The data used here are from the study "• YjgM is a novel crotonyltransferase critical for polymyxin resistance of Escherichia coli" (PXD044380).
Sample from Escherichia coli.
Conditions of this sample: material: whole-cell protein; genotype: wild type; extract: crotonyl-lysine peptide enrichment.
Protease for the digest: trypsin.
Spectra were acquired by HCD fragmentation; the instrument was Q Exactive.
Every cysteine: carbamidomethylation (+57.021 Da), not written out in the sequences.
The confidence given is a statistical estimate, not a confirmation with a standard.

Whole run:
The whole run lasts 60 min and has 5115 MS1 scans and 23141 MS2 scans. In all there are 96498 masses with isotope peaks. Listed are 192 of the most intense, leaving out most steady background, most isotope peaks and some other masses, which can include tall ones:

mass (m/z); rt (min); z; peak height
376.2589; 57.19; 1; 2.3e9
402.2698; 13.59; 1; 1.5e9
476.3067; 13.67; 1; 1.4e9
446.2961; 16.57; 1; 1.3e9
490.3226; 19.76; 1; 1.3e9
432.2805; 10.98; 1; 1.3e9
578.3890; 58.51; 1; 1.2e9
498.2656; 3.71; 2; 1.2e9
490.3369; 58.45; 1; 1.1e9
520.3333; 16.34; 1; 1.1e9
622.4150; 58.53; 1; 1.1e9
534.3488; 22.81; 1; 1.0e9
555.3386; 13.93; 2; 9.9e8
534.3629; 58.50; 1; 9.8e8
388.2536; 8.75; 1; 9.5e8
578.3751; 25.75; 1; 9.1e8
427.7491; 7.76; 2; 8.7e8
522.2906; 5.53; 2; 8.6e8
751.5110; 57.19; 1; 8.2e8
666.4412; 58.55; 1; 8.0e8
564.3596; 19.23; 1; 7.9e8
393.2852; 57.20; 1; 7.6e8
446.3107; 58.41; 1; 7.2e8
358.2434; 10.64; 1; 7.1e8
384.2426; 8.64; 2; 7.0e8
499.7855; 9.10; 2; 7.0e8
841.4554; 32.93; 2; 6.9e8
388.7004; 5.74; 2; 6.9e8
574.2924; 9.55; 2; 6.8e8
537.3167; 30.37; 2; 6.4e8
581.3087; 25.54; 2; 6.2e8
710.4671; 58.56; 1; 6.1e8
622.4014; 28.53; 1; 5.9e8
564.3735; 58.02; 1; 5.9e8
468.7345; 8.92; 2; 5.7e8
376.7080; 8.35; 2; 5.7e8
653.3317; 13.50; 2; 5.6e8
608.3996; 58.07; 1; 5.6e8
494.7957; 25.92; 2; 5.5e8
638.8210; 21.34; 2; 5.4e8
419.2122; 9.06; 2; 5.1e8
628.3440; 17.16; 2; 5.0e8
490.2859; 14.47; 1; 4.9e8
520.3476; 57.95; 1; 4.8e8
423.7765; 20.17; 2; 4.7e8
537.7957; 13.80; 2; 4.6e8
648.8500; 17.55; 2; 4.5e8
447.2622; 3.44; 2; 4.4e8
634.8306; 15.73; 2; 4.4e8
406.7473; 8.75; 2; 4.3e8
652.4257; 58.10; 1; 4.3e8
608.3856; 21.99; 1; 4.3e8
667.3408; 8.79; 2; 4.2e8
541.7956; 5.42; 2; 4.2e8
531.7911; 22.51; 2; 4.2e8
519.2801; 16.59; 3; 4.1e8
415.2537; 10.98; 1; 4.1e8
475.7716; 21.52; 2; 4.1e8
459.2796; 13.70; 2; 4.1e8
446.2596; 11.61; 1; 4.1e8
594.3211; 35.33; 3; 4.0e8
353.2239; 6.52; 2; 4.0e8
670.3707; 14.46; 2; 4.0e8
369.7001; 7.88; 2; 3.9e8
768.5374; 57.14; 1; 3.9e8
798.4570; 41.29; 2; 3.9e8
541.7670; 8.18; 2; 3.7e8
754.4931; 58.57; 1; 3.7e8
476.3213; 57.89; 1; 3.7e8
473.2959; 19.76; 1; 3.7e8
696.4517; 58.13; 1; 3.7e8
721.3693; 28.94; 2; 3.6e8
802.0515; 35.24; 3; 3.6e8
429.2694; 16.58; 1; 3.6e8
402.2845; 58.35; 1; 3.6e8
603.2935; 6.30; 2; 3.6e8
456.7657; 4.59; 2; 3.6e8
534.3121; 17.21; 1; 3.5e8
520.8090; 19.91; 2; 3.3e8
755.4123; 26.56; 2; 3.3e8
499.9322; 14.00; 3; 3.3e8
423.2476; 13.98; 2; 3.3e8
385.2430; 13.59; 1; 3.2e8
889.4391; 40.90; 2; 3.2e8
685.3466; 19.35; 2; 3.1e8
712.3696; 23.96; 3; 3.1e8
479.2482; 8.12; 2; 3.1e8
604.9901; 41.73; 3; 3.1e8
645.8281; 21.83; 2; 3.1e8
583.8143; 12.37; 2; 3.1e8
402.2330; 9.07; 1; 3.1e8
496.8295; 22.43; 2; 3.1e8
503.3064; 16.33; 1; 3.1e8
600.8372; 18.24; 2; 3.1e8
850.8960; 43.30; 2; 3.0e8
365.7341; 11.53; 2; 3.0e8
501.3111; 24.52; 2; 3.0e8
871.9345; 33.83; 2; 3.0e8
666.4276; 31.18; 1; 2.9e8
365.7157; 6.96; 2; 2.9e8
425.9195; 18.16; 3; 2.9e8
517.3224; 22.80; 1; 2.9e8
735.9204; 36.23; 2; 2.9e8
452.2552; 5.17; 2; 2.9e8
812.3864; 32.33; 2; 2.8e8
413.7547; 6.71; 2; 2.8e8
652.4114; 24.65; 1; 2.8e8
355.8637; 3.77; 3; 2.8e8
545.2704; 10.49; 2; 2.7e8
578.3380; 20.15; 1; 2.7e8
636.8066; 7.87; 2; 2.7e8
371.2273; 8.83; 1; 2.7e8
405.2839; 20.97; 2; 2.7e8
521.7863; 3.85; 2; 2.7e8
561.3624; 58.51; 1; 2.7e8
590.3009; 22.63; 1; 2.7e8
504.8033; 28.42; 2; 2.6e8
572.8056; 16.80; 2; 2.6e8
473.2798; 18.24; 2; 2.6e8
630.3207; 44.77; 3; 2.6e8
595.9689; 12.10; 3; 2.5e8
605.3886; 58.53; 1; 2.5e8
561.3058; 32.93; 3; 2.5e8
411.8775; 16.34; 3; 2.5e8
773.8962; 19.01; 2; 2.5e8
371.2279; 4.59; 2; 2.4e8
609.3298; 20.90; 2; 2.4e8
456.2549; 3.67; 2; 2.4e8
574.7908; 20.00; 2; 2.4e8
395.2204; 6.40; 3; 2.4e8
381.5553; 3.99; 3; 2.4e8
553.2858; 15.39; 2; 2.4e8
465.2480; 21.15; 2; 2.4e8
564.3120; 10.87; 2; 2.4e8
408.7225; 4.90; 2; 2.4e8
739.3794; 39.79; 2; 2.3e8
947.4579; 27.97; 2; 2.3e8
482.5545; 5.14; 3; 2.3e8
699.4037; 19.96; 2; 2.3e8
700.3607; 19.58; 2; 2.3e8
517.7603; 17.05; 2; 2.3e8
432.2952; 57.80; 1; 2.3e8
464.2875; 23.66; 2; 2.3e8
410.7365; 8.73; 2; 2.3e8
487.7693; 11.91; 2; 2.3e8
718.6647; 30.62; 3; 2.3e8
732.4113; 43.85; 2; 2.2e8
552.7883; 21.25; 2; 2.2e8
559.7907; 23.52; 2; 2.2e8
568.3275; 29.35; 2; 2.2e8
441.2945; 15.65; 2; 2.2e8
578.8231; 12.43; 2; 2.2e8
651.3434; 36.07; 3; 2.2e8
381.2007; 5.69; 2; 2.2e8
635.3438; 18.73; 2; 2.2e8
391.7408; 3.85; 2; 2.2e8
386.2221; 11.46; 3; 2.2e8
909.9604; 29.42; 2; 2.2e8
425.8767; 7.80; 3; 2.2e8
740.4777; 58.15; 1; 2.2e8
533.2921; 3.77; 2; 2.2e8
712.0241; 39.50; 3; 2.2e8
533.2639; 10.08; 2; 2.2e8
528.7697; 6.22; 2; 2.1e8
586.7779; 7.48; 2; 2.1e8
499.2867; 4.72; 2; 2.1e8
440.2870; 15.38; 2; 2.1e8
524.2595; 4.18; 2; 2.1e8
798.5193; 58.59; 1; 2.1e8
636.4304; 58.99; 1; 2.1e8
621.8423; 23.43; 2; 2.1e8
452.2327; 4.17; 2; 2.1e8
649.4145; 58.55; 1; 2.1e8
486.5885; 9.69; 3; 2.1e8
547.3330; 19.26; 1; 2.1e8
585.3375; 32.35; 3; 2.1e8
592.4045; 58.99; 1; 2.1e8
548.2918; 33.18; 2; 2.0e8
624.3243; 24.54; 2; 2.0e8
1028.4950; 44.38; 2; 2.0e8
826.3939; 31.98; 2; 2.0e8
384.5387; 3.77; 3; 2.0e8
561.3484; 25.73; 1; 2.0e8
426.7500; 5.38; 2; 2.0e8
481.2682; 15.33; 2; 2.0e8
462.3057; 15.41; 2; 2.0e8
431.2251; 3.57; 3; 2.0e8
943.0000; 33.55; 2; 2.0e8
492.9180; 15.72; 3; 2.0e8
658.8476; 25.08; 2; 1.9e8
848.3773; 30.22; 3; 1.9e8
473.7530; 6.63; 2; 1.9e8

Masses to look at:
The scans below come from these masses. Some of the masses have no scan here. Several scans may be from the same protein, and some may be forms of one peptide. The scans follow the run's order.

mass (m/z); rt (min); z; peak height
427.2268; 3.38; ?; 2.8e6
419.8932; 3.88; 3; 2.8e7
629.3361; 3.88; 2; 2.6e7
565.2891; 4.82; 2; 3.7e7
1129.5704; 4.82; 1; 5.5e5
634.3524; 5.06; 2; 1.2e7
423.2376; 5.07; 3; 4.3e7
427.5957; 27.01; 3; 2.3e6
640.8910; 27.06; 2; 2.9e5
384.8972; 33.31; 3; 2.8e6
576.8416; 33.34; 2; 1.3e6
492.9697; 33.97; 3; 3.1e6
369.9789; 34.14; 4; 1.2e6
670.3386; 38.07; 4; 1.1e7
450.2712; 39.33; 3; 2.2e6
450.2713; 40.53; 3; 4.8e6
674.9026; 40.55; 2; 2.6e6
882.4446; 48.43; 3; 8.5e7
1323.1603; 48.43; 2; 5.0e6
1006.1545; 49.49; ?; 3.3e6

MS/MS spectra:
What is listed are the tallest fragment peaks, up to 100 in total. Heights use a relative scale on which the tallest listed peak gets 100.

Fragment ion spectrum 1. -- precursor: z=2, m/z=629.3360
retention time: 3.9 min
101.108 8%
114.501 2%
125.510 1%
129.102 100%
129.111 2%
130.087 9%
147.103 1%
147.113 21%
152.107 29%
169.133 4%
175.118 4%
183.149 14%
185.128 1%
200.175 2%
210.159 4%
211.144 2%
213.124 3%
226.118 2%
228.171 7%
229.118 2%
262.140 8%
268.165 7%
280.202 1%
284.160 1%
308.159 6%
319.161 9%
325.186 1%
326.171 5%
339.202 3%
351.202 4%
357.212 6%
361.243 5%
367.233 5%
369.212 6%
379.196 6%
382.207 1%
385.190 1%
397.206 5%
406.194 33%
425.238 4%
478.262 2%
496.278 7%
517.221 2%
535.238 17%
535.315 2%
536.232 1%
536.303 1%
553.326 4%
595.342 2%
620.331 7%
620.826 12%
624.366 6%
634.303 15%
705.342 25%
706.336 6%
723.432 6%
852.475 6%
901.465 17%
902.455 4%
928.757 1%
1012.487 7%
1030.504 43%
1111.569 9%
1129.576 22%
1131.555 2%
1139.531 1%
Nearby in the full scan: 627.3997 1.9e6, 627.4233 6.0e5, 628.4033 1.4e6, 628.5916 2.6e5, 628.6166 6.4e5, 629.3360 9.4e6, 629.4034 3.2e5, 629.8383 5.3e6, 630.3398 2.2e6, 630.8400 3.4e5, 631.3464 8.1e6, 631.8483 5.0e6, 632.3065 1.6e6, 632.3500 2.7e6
Top candidate: KVEK(+68.03)AVESGDK 99%
Protein: Small ribosomal subunit protein uS19 (rpsS, P0A7U5)
Peak labels: a1 = 101.108, y1-H2O = 129.102, y1-NH3 = 130.087, y1 = 147.113, a2 = 200.175, b2-H2O = 210.159, b2-NH3 = 211.144, b2 = 228.171, int VE = 229.118, y2 = 262.140, int K(+68.03)A = 268.165, int EK(+68.03)-H2O = 308.159, y3 = 319.161, int EK(+68.03) = 326.171, b3-H2O = 339.202, b3 = 357.212, int K(+68.03)AV = 367.233, int EK(+68.03)A-H2O = 379.196, int EK(+68.03)A = 397.206, y4 = 406.194, int VEK(+68.03) = 425.238, int VEK(+68.03)A = 496.278, y5-H2O = 517.221, y5 = 535.238, b4-NH3 = 536.303, b4 = 553.326, parent-H2O++ = 620.331, parent-NH3++ = 620.826, b5 = 624.366, y6 = 634.303, y7 = 705.342, b6 = 723.432, b7 = 852.475, y8 = 901.465, y9-H2O = 1012.487, y9 = 1030.504, b10 = 1111.569, y10 = 1129.576

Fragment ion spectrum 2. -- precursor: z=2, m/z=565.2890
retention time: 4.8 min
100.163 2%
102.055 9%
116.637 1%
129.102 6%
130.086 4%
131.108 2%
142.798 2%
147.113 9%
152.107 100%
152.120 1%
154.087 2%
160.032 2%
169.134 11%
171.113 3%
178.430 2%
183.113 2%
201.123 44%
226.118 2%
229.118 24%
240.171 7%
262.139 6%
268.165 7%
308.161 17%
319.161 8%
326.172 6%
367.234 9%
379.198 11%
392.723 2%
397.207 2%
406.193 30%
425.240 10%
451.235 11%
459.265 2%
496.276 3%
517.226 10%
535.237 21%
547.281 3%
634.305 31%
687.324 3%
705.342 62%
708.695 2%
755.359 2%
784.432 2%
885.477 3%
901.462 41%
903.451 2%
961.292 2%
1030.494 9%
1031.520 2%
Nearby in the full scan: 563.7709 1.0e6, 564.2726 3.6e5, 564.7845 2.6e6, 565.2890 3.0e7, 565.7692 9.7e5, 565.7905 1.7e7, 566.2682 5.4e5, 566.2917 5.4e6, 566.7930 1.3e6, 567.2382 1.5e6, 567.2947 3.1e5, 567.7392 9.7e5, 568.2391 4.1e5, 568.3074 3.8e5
Compared with scan 1, this peptide measures about 128.09 Da lighter. Shared peaks include scan 1's y1, y2, y3, y4, y5, y6, y7 and y8. Shifted by that mass: scan 1's b3 to 229.118 (b2 here), b4 to 425.240 (b3 here), b5 to 496.276 (b4 here).
Top candidate: VEK(+68.03)AVESGDK 99%
Protein: Small ribosomal subunit protein uS19 (rpsS, P0A7U5)
Peak labels: imm. E = 102.055, y1-H2O = 129.102, y1-NH3 = 130.086, y1 = 147.113, int AV = 171.113, a2 = 201.123, b2 = 229.118, int K(+68.03)A-CO = 240.171, y2 = 262.139, int K(+68.03)A = 268.165, int EK(+68.03)-H2O = 308.161, y3 = 319.161, int EK(+68.03) = 326.172, int K(+68.03)AV = 367.234, b7-H2O++ = 397.207, y4 = 406.193, b3 = 425.240, y8++ = 451.235, b4 = 496.276, y5-H2O = 517.226, y5 = 535.237, y6 = 634.305, y7-H2O = 687.324, y7 = 705.342, y8 = 901.462

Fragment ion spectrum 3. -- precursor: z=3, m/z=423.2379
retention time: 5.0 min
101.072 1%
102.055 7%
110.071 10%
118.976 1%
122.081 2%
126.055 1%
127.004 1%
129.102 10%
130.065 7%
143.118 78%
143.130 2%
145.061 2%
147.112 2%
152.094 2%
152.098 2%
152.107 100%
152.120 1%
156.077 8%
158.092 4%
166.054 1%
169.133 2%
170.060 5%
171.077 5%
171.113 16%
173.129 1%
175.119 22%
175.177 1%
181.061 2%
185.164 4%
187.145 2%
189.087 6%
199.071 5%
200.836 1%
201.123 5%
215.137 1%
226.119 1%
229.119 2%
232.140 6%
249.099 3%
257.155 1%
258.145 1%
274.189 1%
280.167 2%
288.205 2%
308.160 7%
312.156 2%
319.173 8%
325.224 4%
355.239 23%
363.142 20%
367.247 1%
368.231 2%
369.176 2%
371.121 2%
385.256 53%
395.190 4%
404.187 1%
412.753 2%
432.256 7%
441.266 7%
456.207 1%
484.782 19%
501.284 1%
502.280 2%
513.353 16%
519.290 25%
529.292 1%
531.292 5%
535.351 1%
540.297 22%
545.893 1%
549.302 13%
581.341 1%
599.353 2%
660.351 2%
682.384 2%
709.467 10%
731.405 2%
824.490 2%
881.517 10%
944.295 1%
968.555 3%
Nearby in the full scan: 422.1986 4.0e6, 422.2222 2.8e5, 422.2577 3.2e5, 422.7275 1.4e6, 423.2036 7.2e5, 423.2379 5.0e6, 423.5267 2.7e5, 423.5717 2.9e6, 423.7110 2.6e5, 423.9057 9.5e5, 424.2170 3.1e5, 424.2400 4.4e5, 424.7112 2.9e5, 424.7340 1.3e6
Top candidate: AVESGDK(+68.03)KPLR 98%
Protein: Small ribosomal subunit protein uS19 (rpsS, P0A7U5)
Peak labels: imm. E = 102.055, a2 = 143.118, int SG = 145.061, y1-NH3 = 158.092, b2 = 171.113, y1 = 175.119, int VE-CO = 201.123, int VE = 229.119, y2 = 288.205, int DK(+68.03) = 312.156, int K(+68.03)K = 325.224, y5++ = 355.239, y3-H2O = 367.247, y3-NH3 = 368.231, b4-H2O = 369.176, y3 = 385.256, y6++ = 412.753, y7-H2O++ = 432.256, y7++ = 441.266, int SGDK(+68.03) = 456.207, y8++ = 484.782, y4 = 513.353, y9-H2O++ = 540.297, y9++ = 549.302, y5 = 709.467, y6 = 824.490, y7 = 881.517, y8 = 968.555

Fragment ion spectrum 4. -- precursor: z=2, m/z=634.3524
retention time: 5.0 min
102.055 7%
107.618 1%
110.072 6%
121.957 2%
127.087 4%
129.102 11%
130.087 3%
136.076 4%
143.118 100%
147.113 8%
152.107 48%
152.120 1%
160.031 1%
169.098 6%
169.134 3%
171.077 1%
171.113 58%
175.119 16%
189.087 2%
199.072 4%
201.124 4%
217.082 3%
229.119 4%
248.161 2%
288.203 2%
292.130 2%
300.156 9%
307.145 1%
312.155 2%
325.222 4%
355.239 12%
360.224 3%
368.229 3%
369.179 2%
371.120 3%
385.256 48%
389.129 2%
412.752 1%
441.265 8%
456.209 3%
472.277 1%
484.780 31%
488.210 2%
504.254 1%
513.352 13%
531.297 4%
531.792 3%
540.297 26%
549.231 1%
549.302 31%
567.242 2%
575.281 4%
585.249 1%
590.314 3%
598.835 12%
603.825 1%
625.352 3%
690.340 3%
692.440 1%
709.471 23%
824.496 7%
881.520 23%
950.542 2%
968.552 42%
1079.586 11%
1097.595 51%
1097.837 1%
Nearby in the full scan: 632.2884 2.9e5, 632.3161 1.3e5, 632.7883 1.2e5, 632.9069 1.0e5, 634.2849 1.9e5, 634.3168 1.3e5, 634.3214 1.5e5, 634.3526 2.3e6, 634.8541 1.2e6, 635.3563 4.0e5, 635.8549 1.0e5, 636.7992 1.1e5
The same neutral mass as scan 3, in a different charge state and at about the same time. The peaks in common include that scan's y5++, y6, y6++, y7, y7++, y8, y8++ and y9++.
Top candidate: AVESGDK(+68.03)KPLR 98%
Protein: Small ribosomal subunit protein uS19 (rpsS, P0A7U5)
Peak labels: imm. E = 102.055, a2 = 143.118, b2 = 171.113, y1 = 175.119, int ES-CO = 189.087, int ES-H2O = 199.072, int VE-CO = 201.124, int ES = 217.082, int VE = 229.119, y2 = 288.203, b3 = 300.156, int DK(+68.03) = 312.155, int K(+68.03)K = 325.222, y5++ = 355.239, y3-NH3 = 368.229, b4-H2O = 369.179, y3 = 385.256, int ESGD = 389.129, y6++ = 412.752, y7++ = 441.265, int SGDK(+68.03) = 456.209, y8++ = 484.780, y4 = 513.352, y9-H2O++ = 540.297, y9++ = 549.302, y10++ = 598.835, parent-H2O++ = 625.352, y5-NH3 = 692.440, y5 = 709.471, y6 = 824.496, y7 = 881.520, y8-H2O = 950.542, y8 = 968.552, y9-H2O = 1079.586, y9 = 1097.595

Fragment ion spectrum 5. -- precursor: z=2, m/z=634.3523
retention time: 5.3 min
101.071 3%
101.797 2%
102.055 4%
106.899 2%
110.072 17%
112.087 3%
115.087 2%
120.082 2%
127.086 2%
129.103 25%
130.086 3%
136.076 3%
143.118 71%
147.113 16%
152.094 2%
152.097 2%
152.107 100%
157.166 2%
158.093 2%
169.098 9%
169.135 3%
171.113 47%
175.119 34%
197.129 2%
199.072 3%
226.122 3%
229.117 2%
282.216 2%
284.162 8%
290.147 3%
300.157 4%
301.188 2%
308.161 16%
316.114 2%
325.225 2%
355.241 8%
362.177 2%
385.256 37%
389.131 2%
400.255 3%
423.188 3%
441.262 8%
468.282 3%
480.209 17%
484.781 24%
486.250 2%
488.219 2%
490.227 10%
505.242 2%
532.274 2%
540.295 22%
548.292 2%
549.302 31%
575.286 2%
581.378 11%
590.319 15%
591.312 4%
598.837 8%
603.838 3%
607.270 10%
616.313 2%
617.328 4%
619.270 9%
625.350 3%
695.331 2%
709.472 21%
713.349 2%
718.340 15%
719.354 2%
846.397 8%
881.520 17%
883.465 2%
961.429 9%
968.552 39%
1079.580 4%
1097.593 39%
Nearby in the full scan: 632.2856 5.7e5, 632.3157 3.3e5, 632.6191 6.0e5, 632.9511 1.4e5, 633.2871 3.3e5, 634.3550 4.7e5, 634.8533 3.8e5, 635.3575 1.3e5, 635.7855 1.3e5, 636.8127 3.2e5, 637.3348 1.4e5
Same precursor as scan 4 and at about the same time. A modification may sit on another residue here, which would move the fragments between the two sites. The peaks in common include that scan's y5++, y7, y7++, y8, y8++, y9, y9++ and y10++.
Top candidate: AVESGDKK(+68.03)PLR 98%
Protein: Small ribosomal subunit protein uS19 (rpsS, P0A7U5)
Peak labels: imm. E = 102.055, imm. R-NH3 = 112.087, a2 = 143.118, y1-NH3 = 158.093, b2 = 171.113, y1 = 175.119, int VE = 229.117, b3 = 300.157, int KK(+68.03) = 325.225, y5++ = 355.241, y3 = 385.256, int ESGD = 389.131, y7++ = 441.262, y8++ = 484.781, y9-H2O++ = 540.295, y9++ = 549.302, y4 = 581.378, y10-NH3++ = 590.319, y10++ = 598.837, parent-H2O++ = 625.350, y5 = 709.472, y7 = 881.520, y8 = 968.552, y9-H2O = 1079.580, y9 = 1097.593

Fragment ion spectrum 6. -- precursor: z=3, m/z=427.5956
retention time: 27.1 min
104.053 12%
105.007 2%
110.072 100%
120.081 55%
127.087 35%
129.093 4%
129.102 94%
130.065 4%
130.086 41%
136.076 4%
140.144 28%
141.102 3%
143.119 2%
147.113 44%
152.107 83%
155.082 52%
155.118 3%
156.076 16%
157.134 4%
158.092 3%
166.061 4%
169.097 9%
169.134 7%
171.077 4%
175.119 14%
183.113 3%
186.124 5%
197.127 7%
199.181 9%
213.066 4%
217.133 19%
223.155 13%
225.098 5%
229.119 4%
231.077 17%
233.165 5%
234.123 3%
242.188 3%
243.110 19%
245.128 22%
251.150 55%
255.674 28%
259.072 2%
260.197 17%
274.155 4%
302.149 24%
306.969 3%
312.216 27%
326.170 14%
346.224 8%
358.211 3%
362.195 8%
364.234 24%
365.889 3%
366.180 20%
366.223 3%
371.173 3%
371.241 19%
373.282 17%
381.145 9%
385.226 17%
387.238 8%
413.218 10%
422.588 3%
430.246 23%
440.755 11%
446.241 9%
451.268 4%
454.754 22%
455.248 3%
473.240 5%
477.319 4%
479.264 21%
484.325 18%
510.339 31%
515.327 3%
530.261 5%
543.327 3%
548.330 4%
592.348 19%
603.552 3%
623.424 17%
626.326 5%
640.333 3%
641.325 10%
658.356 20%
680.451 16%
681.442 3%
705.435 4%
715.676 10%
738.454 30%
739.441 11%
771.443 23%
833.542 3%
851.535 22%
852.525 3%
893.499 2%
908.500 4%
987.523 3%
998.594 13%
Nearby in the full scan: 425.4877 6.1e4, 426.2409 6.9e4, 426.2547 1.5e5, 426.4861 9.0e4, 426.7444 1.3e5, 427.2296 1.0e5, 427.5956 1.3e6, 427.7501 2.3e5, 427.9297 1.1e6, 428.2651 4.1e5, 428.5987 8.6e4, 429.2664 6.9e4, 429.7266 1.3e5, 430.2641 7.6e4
Top candidate: KGPFIDLHLLK 99%
Protein: Small ribosomal subunit protein uS19 (rpsS, P0A7U5)
Peak labels: imm. H = 110.072, imm. F = 120.081, y1-H2O = 129.102, y1-NH3 = 130.086, y1 = 147.113, b2-NH3 = 169.097, b2 = 186.124, y2-H2O = 242.188, y4++ = 255.674, y2 = 260.197, int GPF = 302.149, y5++ = 312.216, int PFI = 358.211, int LHL = 364.234, y9+++ = 365.889, int DLH = 366.180, y9+++ isotope = 366.223, y3 = 373.282, b4-NH3 = 413.218, b4 = 430.246, b8-NH3++ = 446.241, b8++ = 454.754, int PFID = 473.240, int LHLL = 477.319, int IDLH = 479.264, y4 = 510.339, b5 = 543.327, y9++ = 548.330, y5 = 623.424, b6-NH3 = 641.325, b6 = 658.356, y6 = 738.454, b7 = 771.443, y7 = 851.535, b8 = 908.500, y8 = 998.594

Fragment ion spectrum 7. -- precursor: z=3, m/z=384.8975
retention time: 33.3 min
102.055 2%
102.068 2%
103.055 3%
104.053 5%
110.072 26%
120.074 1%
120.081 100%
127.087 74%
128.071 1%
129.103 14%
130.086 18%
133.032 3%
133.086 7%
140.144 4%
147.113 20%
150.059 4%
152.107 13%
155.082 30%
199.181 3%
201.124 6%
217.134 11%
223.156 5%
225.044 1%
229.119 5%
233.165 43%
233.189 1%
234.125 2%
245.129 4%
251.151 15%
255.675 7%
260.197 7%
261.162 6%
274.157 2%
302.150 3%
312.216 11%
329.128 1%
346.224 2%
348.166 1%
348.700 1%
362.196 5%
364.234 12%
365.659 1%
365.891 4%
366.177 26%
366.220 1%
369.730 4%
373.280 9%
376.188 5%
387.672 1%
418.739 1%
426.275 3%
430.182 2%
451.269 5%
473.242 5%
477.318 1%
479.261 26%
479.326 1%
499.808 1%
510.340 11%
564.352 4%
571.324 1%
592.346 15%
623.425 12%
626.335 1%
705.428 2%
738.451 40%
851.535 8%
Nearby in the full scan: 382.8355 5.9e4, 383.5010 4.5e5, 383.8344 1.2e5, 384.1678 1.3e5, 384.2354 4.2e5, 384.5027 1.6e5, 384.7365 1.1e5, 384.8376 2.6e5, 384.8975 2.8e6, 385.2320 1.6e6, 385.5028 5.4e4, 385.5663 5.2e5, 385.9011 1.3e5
Relative to scan 6, this peptide measures about 128.09 Da lighter. Shared peaks include that scan's y3, y4, y4++, y5, y5++, y6, y7 and y9+++. Moved by the same mass: that scan's b4 to 302.150 (b3 here).
Top candidate: GPFIDLHLLK 99%
Protein: Small ribosomal subunit protein uS19 (rpsS, P0A7U5)
Peak labels: imm. H = 110.072, imm. F = 120.081, a2 = 127.087, y1-H2O = 129.103, y1-NH3 = 130.086, y1 = 147.113, b2 = 155.082, int ID-CO = 201.124, int PF-CO = 217.134, int LH-CO = 223.156, int ID = 229.119, int FI-CO = 233.165, int PF = 245.129, int LH = 251.151, y4++ = 255.675, y2 = 260.197, int FI = 261.162, a3 = 274.157, b3 = 302.150, y5++ = 312.216, int LHL = 364.234, y9+++ = 365.891, int DLH = 366.177, y6++ = 369.730, y3 = 373.280, int FID = 376.188, y7++ = 426.275, int PFID = 473.242, int LHLL = 477.318, int IDLH = 479.261, y8++ = 499.808, y4 = 510.340, y5 = 623.425, y6 = 738.451, y7 = 851.535

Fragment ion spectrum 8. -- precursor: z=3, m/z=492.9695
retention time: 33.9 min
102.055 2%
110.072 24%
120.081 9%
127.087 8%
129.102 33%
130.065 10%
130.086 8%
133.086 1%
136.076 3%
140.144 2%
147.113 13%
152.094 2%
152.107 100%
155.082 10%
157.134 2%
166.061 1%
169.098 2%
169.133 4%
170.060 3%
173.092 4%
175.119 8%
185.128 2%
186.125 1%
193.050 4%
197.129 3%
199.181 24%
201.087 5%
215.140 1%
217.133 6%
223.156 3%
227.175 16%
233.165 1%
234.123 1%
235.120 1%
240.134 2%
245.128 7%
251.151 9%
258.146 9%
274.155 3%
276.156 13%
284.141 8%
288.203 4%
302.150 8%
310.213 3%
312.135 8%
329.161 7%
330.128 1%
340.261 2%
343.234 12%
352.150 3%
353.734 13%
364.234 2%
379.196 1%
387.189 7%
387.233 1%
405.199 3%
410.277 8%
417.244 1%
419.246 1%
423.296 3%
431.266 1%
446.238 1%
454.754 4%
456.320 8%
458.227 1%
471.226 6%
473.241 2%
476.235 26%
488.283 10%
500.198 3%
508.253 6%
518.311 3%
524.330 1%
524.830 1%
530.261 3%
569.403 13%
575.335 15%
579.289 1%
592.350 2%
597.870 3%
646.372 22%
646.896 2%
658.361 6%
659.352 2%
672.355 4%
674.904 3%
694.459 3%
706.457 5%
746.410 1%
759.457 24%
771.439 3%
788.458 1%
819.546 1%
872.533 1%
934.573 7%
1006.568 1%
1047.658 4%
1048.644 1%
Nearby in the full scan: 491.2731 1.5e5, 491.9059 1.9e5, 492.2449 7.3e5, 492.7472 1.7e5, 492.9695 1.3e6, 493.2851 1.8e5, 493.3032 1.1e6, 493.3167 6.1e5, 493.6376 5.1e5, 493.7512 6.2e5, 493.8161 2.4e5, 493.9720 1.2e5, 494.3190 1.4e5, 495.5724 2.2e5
Compared with scan 6, the neutral mass is about 196.12 Da heavier. Shared peaks include that scan's b2, b6, b7, b8++ and y1. Moved by the same mass, divided by the ion's charge: scan 6's y2 to 456.320 (y3 here), y3 to 569.403 (y4 here), y4 to 706.457 (y5 here), y4++ to 353.734 (y5++ here), y5 to 819.546 (y6 here).
Top candidate: KGPFIDLHLLK(+68.03)K 99%
Protein: Small ribosomal subunit protein uS19 (rpsS, P0A7U5)
Peak labels: imm. H = 110.072, imm. F = 120.081, y1-H2O = 129.102, y1-NH3 = 130.086, b3-H2O++ = 133.086, y1 = 147.113, b2-NH3 = 169.098, b2 = 186.125, int GPF = 302.150, y2 = 343.234, y5++ = 353.734, int LHL = 364.234, y6++ = 410.277, int LLK(+68.03) = 423.296, y10+++ = 431.266, b8-NH3++ = 446.238, b8++ = 454.754, y3 = 456.320, int PFID = 473.241, y8++ = 524.330, y8++ isotope = 524.830, y4 = 569.403, y9++ = 597.870, b6 = 658.361, y11++ = 674.904, y5 = 706.457, b7 = 771.439, y6 = 819.546, y7 = 934.573, y8 = 1047.658
Probably mixed in: LLLAGVMLR/2 at m/z 493.32, with y1 = 175.119, b2 = 227.175, y2 = 288.203, b3 = 340.261, y3 = 419.246, y4 = 518.311, y5 = 575.335, y6 = 646.372, y7 = 759.457

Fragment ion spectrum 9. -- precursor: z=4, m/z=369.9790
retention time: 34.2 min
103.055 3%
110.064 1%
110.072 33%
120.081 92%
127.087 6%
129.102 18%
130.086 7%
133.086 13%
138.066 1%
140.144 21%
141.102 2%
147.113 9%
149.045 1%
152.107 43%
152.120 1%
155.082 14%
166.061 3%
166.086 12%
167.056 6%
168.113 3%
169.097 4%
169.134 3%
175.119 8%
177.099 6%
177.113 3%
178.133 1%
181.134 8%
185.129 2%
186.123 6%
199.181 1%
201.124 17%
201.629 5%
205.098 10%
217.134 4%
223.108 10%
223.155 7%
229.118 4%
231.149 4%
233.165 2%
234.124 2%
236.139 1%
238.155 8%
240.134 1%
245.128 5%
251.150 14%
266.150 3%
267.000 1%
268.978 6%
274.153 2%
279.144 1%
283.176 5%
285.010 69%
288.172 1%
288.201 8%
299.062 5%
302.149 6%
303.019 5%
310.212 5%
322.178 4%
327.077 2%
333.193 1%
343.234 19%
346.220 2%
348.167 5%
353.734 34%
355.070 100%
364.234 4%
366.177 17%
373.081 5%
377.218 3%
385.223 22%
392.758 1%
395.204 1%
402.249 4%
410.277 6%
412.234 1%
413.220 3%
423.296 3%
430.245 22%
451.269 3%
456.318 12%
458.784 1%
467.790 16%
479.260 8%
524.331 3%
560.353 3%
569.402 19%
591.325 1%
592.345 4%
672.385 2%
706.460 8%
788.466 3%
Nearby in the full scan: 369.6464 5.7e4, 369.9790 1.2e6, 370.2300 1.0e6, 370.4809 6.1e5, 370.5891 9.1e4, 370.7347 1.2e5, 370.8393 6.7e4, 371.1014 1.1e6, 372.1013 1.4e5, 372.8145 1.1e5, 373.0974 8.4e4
Same neutral mass as scan 8, in a different charge state and at about the same time. The peaks in common include scan 8's y1, y2, y3, y4, y5, y5++, y6++ and y8++.
Top candidate: KGPFIDLHLLK(+68.03)K 99%
Protein: Small ribosomal subunit protein uS19 (rpsS, P0A7U5)
Peak labels: imm. H = 110.072, imm. F = 120.081, y1-H2O = 129.102, y1-NH3 = 130.086, b3-H2O++ = 133.086, y1 = 147.113, b2-H2O = 168.113, b2-NH3 = 169.097, b2 = 186.123, b3-NH3 = 266.150, b3 = 283.176, int GPF = 302.149, y2 = 343.234, y5++ = 353.734, int LHL = 364.234, int DLH = 366.177, b7-H2O++ = 377.218, a4 = 402.249, y6++ = 410.277, b4-H2O = 412.234, b4-NH3 = 413.220, int LLK(+68.03) = 423.296, b4 = 430.245, y3 = 456.318, y7-H2O++ = 458.784, y7++ = 467.790, int IDLH = 479.260, y8++ = 524.331, int HLLK(+68.03) = 560.353, y4 = 569.402, y5 = 706.460

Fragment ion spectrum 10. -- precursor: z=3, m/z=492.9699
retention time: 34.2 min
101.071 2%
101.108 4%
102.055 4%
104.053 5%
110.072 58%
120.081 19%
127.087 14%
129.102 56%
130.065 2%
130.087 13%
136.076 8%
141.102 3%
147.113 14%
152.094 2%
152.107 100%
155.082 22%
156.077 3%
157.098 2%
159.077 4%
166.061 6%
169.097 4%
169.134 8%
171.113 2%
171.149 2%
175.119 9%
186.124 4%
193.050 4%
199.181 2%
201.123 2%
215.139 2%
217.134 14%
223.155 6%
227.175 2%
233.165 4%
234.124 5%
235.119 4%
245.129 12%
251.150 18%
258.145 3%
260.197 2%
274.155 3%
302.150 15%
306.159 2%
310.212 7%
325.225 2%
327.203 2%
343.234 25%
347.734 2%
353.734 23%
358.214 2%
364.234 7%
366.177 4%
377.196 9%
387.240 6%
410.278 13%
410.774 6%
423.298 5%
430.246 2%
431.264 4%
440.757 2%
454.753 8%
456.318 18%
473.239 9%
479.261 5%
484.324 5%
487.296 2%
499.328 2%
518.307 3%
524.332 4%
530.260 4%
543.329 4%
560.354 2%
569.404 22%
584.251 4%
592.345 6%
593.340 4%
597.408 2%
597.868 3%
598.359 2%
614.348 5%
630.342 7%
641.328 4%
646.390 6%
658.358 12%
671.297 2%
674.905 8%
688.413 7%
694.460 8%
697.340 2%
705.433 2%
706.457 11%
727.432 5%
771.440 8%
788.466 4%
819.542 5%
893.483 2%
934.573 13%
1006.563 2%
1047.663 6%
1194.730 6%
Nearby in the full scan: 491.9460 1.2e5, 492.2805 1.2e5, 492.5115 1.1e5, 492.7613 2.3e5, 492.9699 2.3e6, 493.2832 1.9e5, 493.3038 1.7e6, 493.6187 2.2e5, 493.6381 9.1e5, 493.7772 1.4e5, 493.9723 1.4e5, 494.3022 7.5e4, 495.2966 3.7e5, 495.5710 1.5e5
The same neutral mass as scan 9, in a different charge state and at about the same time. The peaks in common include that scan's y1, y2, y3, y4, y5, y5++, y6++ and y8++.
Top candidate: KGPFIDLHLLK(+68.03)K 99%
Protein: Small ribosomal subunit protein uS19 (rpsS, P0A7U5)
Peak labels: a1 = 101.108, imm. H = 110.072, imm. F = 120.081, y1-H2O = 129.102, y1-NH3 = 130.087, y1 = 147.113, b2-NH3 = 169.097, b2 = 186.124, int GPF = 302.150, y2-H2O = 325.225, y2 = 343.234, y5++ = 353.734, int PFI = 358.214, int LHL = 364.234, int DLH = 366.177, y6++ = 410.278, int LLK(+68.03) = 423.298, b4 = 430.246, y10+++ = 431.264, b8++ = 454.753, y3 = 456.318, int PFID = 473.239, int IDLH = 479.261, parent-NH3+++ = 487.296, y8++ = 524.332, b5 = 543.329, int HLLK(+68.03) = 560.354, y4 = 569.404, y9++ = 597.868, b6-NH3 = 641.328, y10++ = 646.390, b6 = 658.358, y11++ = 674.905, y5 = 706.457, b7 = 771.440, y6 = 819.542, y7 = 934.573, y8 = 1047.663, y9 = 1194.730

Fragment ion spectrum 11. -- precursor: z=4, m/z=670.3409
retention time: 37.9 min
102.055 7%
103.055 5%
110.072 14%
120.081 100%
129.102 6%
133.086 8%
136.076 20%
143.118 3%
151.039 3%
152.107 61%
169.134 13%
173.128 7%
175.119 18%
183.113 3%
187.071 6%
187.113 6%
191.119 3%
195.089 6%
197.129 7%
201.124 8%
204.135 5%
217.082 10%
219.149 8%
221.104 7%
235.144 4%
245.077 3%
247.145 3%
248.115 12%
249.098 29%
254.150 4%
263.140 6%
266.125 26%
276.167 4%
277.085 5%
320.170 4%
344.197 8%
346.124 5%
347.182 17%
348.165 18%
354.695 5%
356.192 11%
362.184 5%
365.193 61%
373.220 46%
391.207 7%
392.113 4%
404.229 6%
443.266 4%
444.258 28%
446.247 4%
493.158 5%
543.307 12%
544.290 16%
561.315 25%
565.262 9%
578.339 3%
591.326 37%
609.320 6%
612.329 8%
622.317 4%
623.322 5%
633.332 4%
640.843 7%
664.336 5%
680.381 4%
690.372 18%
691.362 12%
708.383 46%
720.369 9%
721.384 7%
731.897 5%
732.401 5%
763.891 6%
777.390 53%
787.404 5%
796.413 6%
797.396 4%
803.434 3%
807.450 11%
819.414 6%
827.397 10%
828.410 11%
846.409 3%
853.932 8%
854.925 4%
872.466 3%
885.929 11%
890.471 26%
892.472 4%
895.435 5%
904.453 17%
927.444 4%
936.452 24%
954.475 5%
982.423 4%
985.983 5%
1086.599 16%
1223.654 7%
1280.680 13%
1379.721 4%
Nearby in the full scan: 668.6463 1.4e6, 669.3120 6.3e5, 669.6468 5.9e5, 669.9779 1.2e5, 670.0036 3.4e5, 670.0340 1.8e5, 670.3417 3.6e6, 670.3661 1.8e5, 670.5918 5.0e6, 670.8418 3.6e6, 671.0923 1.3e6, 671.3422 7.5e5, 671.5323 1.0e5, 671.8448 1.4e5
Top candidate: QHVPVFVTDEM(+15.99)VGHK(+68.03)LGEFAPTR 99%
Protein: Small ribosomal subunit protein uS19 (rpsS, P0A7U5)
Peak labels: imm. E = 102.055, imm. H = 110.072, imm. F = 120.081, int VP-CO = 169.134, int VT-CO = 173.128, y1 = 175.119, int VT-H2O = 183.113, int GE = 187.071, y3++ = 187.113, int GH = 195.089, int VP = 197.129, int VT = 201.124, int TD = 217.082, int VF-CO = 219.149, int DE = 245.077, int VF = 247.145, b2-H2O = 248.115, b2-NH3 = 249.098, b2 = 266.125, y2 = 276.167, int EM(+15.99) = 277.085, int PVF = 344.197, int TDE = 346.124, b3-H2O = 347.182, b3-NH3 = 348.165, b6++ = 354.695, y3-NH3 = 356.192, b3 = 365.193, y3 = 373.220, int GHK(+68.03) = 391.207, int DEM(+15.99) = 392.113, b7++ = 404.229, int VPVF = 443.266, y4 = 444.258, int TDEM(+15.99) = 493.158, b5-H2O = 543.307, b5-NH3 = 544.290, b5 = 561.315, y5 = 591.326, y10++ = 612.329, y11++ = 640.843, y12++ = 690.372, b6-NH3 = 691.362, b6 = 708.383, y6 = 720.369, y13-CH4SO++ = 731.897, y13-CH4SO++ isotope = 732.401, y13++ = 763.891, y7 = 777.390, y14-CH4SO++ = 796.413, b7 = 807.450, y14-H2O++ = 819.414, y14++ = 828.410, y15-CH4SO++ = 853.932, y8-H2O = 872.466, y15++ = 885.929, y8 = 890.471, y16-CH4SO++ = 904.453, y16-H2O++ = 927.444, y16++ = 936.452, y17++ = 985.983, y9 = 1086.599, y10 = 1223.654, y11 = 1280.680

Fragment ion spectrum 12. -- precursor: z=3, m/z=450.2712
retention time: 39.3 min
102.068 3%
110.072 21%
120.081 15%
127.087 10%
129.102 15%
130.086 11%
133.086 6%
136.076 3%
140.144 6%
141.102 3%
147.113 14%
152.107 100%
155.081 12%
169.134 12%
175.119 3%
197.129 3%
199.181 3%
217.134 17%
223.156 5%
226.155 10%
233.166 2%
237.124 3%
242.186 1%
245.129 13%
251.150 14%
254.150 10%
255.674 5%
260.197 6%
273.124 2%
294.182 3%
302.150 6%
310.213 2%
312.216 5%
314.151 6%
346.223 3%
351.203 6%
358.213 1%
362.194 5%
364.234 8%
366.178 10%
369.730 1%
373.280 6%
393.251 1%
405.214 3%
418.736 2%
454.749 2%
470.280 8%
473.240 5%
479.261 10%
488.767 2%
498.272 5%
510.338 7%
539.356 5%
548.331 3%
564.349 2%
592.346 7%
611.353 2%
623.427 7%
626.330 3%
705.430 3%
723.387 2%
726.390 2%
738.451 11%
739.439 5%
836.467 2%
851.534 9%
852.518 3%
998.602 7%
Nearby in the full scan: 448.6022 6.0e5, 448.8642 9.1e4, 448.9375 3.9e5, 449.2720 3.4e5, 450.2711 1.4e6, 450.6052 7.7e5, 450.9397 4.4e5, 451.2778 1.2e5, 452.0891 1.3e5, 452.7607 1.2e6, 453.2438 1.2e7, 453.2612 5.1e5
Against scan 6, this peptide measures about 68.03 Da heavier. Shared peaks include that scan's y4, y4++, y5, y5++, y6, y7, y8 and y9++. Shifted by that mass, divided by the ion's charge: that scan's b2 to 254.150, b4 to 498.272, b5 to 611.353, b6 to 726.390, b8++ to 488.767.
Top candidate: K(+68.03)GPFIDLHLLK 99%
Protein: Small ribosomal subunit protein uS19 (rpsS, P0A7U5)
Peak labels: imm. H = 110.072, imm. F = 120.081, y1-H2O = 129.102, y1-NH3 = 130.086, y1 = 147.113, a1 = 169.134, a2 = 226.155, b2-NH3 = 237.124, y2-H2O = 242.186, b2 = 254.150, y4++ = 255.674, y2 = 260.197, int GPF = 302.150, y5++ = 312.216, b3 = 351.203, int PFI = 358.213, int LHL = 364.234, int DLH = 366.178, y6++ = 369.730, y3 = 373.280, int PFID = 473.240, int IDLH = 479.261, b8++ = 488.767, b4 = 498.272, y4 = 510.338, y9++ = 548.331, b5 = 611.353, y5 = 623.427, int PFIDLH = 723.387, b6 = 726.390, y6 = 738.451, y7 = 851.534, y8 = 998.602

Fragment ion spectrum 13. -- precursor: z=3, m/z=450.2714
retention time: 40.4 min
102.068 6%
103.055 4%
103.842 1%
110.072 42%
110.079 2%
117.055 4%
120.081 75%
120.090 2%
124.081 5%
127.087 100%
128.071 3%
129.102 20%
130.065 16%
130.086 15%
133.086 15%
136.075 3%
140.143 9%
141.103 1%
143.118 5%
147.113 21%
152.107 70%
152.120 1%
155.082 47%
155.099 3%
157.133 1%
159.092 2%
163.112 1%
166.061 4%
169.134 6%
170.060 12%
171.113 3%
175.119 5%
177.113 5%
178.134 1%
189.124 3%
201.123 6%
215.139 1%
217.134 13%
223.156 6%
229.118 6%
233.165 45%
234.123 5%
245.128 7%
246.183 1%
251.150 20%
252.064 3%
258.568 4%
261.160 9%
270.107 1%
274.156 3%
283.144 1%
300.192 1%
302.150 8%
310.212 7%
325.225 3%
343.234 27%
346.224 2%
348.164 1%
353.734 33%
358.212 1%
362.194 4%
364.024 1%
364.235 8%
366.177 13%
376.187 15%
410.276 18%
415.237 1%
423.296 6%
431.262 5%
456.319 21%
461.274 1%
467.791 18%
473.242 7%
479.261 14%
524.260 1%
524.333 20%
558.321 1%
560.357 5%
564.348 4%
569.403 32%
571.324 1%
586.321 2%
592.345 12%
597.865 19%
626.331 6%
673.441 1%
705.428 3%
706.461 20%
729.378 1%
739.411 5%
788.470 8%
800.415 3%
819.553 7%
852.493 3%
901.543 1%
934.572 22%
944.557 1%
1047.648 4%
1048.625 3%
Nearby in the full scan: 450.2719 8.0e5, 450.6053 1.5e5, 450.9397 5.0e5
Relative to scan 8, the neutral mass is about 128.09 Da lighter. Shared peaks include that scan's y5++, y6, y6++, y7, y8, y8++, y9++ and y10+++.
Top candidate: GPFIDLHLLK(+68.03)K 99%
Protein: Small ribosomal subunit protein uS19 (rpsS, P0A7U5)
Peak labels: imm. H = 110.072, imm. F = 120.081, a2 = 127.087, y1-H2O = 129.102, y1-NH3 = 130.086, y1 = 147.113, b2 = 155.082, int ID-CO = 201.123, int PF-CO = 217.134, int LH-CO = 223.156, int ID = 229.118, int FI-CO = 233.165, int PF = 245.128, int LH = 251.150, int FI = 261.160, a3 = 274.156, b3 = 302.150, int LK(+68.03) = 310.212, y2-H2O = 325.225, y2 = 343.234, y5++ = 353.734, int PFI = 358.212, int LHL = 364.235, int DLH = 366.177, int FID = 376.187, y6++ = 410.276, b4 = 415.237, int LLK(+68.03) = 423.296, y10+++ = 431.262, y3 = 456.319, y7++ = 467.791, int PFID = 473.242, int IDLH = 479.261, y8++ = 524.333, int HLLK(+68.03) = 560.357, y4 = 569.403, int PFIDL = 586.321, y9++ = 597.865, y5 = 706.461, y6 = 819.553, y7 = 934.572, y8 = 1047.648

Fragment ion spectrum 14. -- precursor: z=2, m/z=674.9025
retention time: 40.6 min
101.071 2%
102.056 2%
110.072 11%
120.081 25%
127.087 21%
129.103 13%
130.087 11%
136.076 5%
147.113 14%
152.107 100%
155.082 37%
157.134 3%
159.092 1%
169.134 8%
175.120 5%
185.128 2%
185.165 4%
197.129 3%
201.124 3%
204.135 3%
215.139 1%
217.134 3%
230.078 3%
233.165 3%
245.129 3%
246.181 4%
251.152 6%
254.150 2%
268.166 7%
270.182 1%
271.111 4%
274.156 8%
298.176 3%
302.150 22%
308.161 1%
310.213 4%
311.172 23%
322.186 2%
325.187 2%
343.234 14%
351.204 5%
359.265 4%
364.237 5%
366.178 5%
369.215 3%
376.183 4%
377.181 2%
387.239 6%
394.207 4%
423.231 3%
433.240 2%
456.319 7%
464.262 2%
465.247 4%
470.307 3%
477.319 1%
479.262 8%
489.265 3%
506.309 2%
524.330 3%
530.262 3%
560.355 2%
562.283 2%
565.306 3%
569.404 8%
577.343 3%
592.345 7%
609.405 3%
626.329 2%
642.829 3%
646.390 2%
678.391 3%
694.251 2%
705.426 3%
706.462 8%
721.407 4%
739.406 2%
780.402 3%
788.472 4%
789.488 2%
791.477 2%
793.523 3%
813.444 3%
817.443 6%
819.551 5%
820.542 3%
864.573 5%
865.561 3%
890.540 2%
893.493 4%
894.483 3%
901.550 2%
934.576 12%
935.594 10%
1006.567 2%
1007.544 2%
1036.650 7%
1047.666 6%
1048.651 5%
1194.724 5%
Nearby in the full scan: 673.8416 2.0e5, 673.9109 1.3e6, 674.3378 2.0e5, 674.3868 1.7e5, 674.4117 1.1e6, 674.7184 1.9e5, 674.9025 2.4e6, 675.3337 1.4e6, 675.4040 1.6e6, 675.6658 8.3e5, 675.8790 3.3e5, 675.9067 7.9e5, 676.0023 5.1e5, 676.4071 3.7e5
The same neutral mass as scan 13, in a different charge state and at about the same time. The peaks in common include scan 13's y2, y3, y4, y5, y6, y7, y8 and y8++.
Top candidate: GPFIDLHLLK(+68.03)K 99%
Protein: Small ribosomal subunit protein uS19 (rpsS, P0A7U5)
Peak labels: imm. H = 110.072, imm. F = 120.081, a2 = 127.087, y1-H2O = 129.103, y1-NH3 = 130.087, y1 = 147.113, b2 = 155.082, a3 = 274.156, b3 = 302.150, y2 = 343.234, int LHL = 364.237, int DLH = 366.178, y3 = 456.319, int LHLL = 477.319, int IDLH = 479.262, y8++ = 524.330, b5 = 530.262, int HLLK(+68.03) = 560.355, y4 = 569.404, y10++ = 646.390, y5 = 706.462, b7 = 780.402, y6 = 819.551, b8 = 893.493, y7 = 934.576, b9 = 1006.567, y8 = 1047.666, y9 = 1194.724

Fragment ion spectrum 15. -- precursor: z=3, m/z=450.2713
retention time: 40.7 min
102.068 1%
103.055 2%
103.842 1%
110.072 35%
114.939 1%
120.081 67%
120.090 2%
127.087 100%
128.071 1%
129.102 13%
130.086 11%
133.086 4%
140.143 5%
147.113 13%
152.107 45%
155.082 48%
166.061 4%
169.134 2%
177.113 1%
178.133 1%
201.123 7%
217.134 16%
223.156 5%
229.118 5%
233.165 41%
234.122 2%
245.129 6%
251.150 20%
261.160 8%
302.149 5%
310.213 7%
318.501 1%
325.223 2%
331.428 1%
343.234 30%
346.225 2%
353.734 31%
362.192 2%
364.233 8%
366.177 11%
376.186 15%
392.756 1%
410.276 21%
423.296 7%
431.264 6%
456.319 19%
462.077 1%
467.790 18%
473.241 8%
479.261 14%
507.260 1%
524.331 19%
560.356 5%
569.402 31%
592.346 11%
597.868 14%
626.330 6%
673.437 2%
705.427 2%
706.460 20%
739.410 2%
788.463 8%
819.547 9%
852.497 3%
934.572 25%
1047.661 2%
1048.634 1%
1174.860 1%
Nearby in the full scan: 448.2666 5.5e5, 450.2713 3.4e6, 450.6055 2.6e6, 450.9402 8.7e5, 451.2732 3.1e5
Same precursor as scan 13 and at about the same time. Shared peaks include scan 13's y6, y6++, y7, y7++, y8, y8++, y9++ and y10+++.
Top candidate: GPFIDLHLLK(+68.03)K 99%
Protein: Small ribosomal subunit protein uS19 (rpsS, P0A7U5)
Peak labels: imm. H = 110.072, imm. F = 120.081, a2 = 127.087, y1-H2O = 129.102, y1-NH3 = 130.086, y1 = 147.113, b2 = 155.082, int ID-CO = 201.123, int PF-CO = 217.134, int LH-CO = 223.156, int ID = 229.118, int FI-CO = 233.165, int PF = 245.129, int LH = 251.150, int FI = 261.160, b3 = 302.149, int LK(+68.03) = 310.213, y2-H2O = 325.223, y2 = 343.234, y5++ = 353.734, int LHL = 364.233, int DLH = 366.177, int FID = 376.186, y6++ = 410.276, int LLK(+68.03) = 423.296, y10+++ = 431.264, y3 = 456.319, y7++ = 467.790, int PFID = 473.241, int IDLH = 479.261, y8++ = 524.331, int HLLK(+68.03) = 560.356, y4 = 569.402, y9++ = 597.868, y5 = 706.460, y6 = 819.547, y7 = 934.572, y8 = 1047.661

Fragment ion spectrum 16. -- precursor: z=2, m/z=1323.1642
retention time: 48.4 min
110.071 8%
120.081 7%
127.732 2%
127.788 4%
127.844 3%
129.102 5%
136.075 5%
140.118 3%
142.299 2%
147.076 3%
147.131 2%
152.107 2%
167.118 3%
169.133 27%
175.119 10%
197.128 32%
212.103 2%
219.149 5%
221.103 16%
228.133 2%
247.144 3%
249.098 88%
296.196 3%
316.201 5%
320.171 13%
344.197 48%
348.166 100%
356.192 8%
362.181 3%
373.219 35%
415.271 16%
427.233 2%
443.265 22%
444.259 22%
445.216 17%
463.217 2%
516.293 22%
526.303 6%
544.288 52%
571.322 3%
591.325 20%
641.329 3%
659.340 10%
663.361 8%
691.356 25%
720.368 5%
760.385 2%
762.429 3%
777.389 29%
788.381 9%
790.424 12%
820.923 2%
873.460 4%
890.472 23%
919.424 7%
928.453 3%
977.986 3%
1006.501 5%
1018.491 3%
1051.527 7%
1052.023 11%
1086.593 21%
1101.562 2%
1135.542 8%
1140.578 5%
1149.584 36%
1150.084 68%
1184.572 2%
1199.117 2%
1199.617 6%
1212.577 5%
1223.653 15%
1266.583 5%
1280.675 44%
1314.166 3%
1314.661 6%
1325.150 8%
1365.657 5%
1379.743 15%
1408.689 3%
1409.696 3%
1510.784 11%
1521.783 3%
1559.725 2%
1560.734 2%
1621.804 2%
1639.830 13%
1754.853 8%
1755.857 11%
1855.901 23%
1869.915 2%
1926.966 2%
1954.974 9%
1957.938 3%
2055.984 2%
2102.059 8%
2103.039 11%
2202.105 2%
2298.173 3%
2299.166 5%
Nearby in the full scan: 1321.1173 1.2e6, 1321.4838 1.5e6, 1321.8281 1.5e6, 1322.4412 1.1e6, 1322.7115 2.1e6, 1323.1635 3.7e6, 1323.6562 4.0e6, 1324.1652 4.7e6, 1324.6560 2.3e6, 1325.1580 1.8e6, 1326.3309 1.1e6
Compared with scan 11, this peptide measures about 33.02 Da lighter. Recurring here: that scan's y4, y5, y6, y7, y8, y9, y10 and y11.
Top candidate: (-17.03)-QHVPVFVTDEMVGHK(+68.03)LGEFAPTR 99%
Protein: Small ribosomal subunit protein uS19 (rpsS, P0A7U5)
Peak labels: imm. H = 110.071, imm. F = 120.081, int VP-CO = 169.133, y1 = 175.119, int VP = 197.128, int VF-CO = 219.149, a2 = 221.103, int VF = 247.144, b2 = 249.098, int VPV = 296.196, a3 = 320.171, int PVF = 344.197, b3 = 348.166, y3-NH3 = 356.192, y3 = 373.219, y4-NH3 = 427.233, int VPVF = 443.265, y4 = 444.259, b4 = 445.216, int FVTD = 463.217, a5 = 516.293, b5 = 544.288, y5 = 591.325, int PVFVTD = 659.340, a6 = 663.361, b6 = 691.356, y6 = 720.368, a7 = 762.429, y7 = 777.389, b7 = 790.424, b8-H2O = 873.460, y8 = 890.472, y16++ = 928.453, y17++ = 977.986, b9 = 1006.501, y18++ = 1051.527, y18++ isotope = 1052.023, y9 = 1086.593, b10 = 1135.542, y20-H2O++ = 1140.578, y20++ = 1149.584, y20++ isotope = 1150.084, y21++ = 1199.117, y21++ isotope = 1199.617, y10 = 1223.653, b11 = 1266.583, y11 = 1280.675, parent-H2O++ = 1314.166, parent-NH3++ = 1314.661, b12 = 1365.657, y12 = 1379.743, y13 = 1510.784, b14 = 1559.725, b14 isotope = 1560.734, y14-H2O = 1621.804, y14 = 1639.830, y15 = 1754.853, b15 = 1755.857, y16 = 1855.901, y17 = 1954.974, y20 = 2298.173, y20 isotope = 2299.166

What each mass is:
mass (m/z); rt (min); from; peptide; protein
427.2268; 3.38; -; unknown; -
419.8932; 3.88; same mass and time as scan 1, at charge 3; KVEK(+68.03)AVESGDK; rpsS
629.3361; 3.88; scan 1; KVEK(+68.03)AVESGDK; rpsS
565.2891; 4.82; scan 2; VEK(+68.03)AVESGDK; rpsS
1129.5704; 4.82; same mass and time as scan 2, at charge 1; VEK(+68.03)AVESGDK; rpsS
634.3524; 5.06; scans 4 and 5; AVESGDK(+68.03)KPLR; rpsS
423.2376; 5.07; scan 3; AVESGDK(+68.03)KPLR; rpsS
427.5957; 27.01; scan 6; KGPFIDLHLLK; rpsS
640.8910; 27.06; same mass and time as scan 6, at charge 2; KGPFIDLHLLK; rpsS
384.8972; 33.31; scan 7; GPFIDLHLLK; rpsS
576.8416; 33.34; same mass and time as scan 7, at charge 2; GPFIDLHLLK; rpsS
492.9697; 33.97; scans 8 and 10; KGPFIDLHLLK(+68.03)K; rpsS
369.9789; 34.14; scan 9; KGPFIDLHLLK(+68.03)K; rpsS
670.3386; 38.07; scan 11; QHVPVFVTDEM(+15.99)VGHK(+68.03)LGEFAPTR; rpsS
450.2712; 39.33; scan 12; K(+68.03)GPFIDLHLLK; rpsS
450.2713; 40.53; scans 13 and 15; GPFIDLHLLK(+68.03)K; rpsS
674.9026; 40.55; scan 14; GPFIDLHLLK(+68.03)K; rpsS
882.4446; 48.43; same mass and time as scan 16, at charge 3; (-17.03)-QHVPVFVTDEMVGHK(+68.03)LGEFAPTR; rpsS
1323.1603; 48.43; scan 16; (-17.03)-QHVPVFVTDEMVGHK(+68.03)LGEFAPTR; rpsS
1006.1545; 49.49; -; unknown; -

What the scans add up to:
- Scans 1, 2, 3, 4, 5, 6, 7, 8, 9, 10, 11, 12, 13, 14, 15 and 16: 8 peptides of Small ribosomal subunit protein uS19 (rpsS, P0A7U5). These scans cover residues 7-32 and 56-78 of its 92 residues.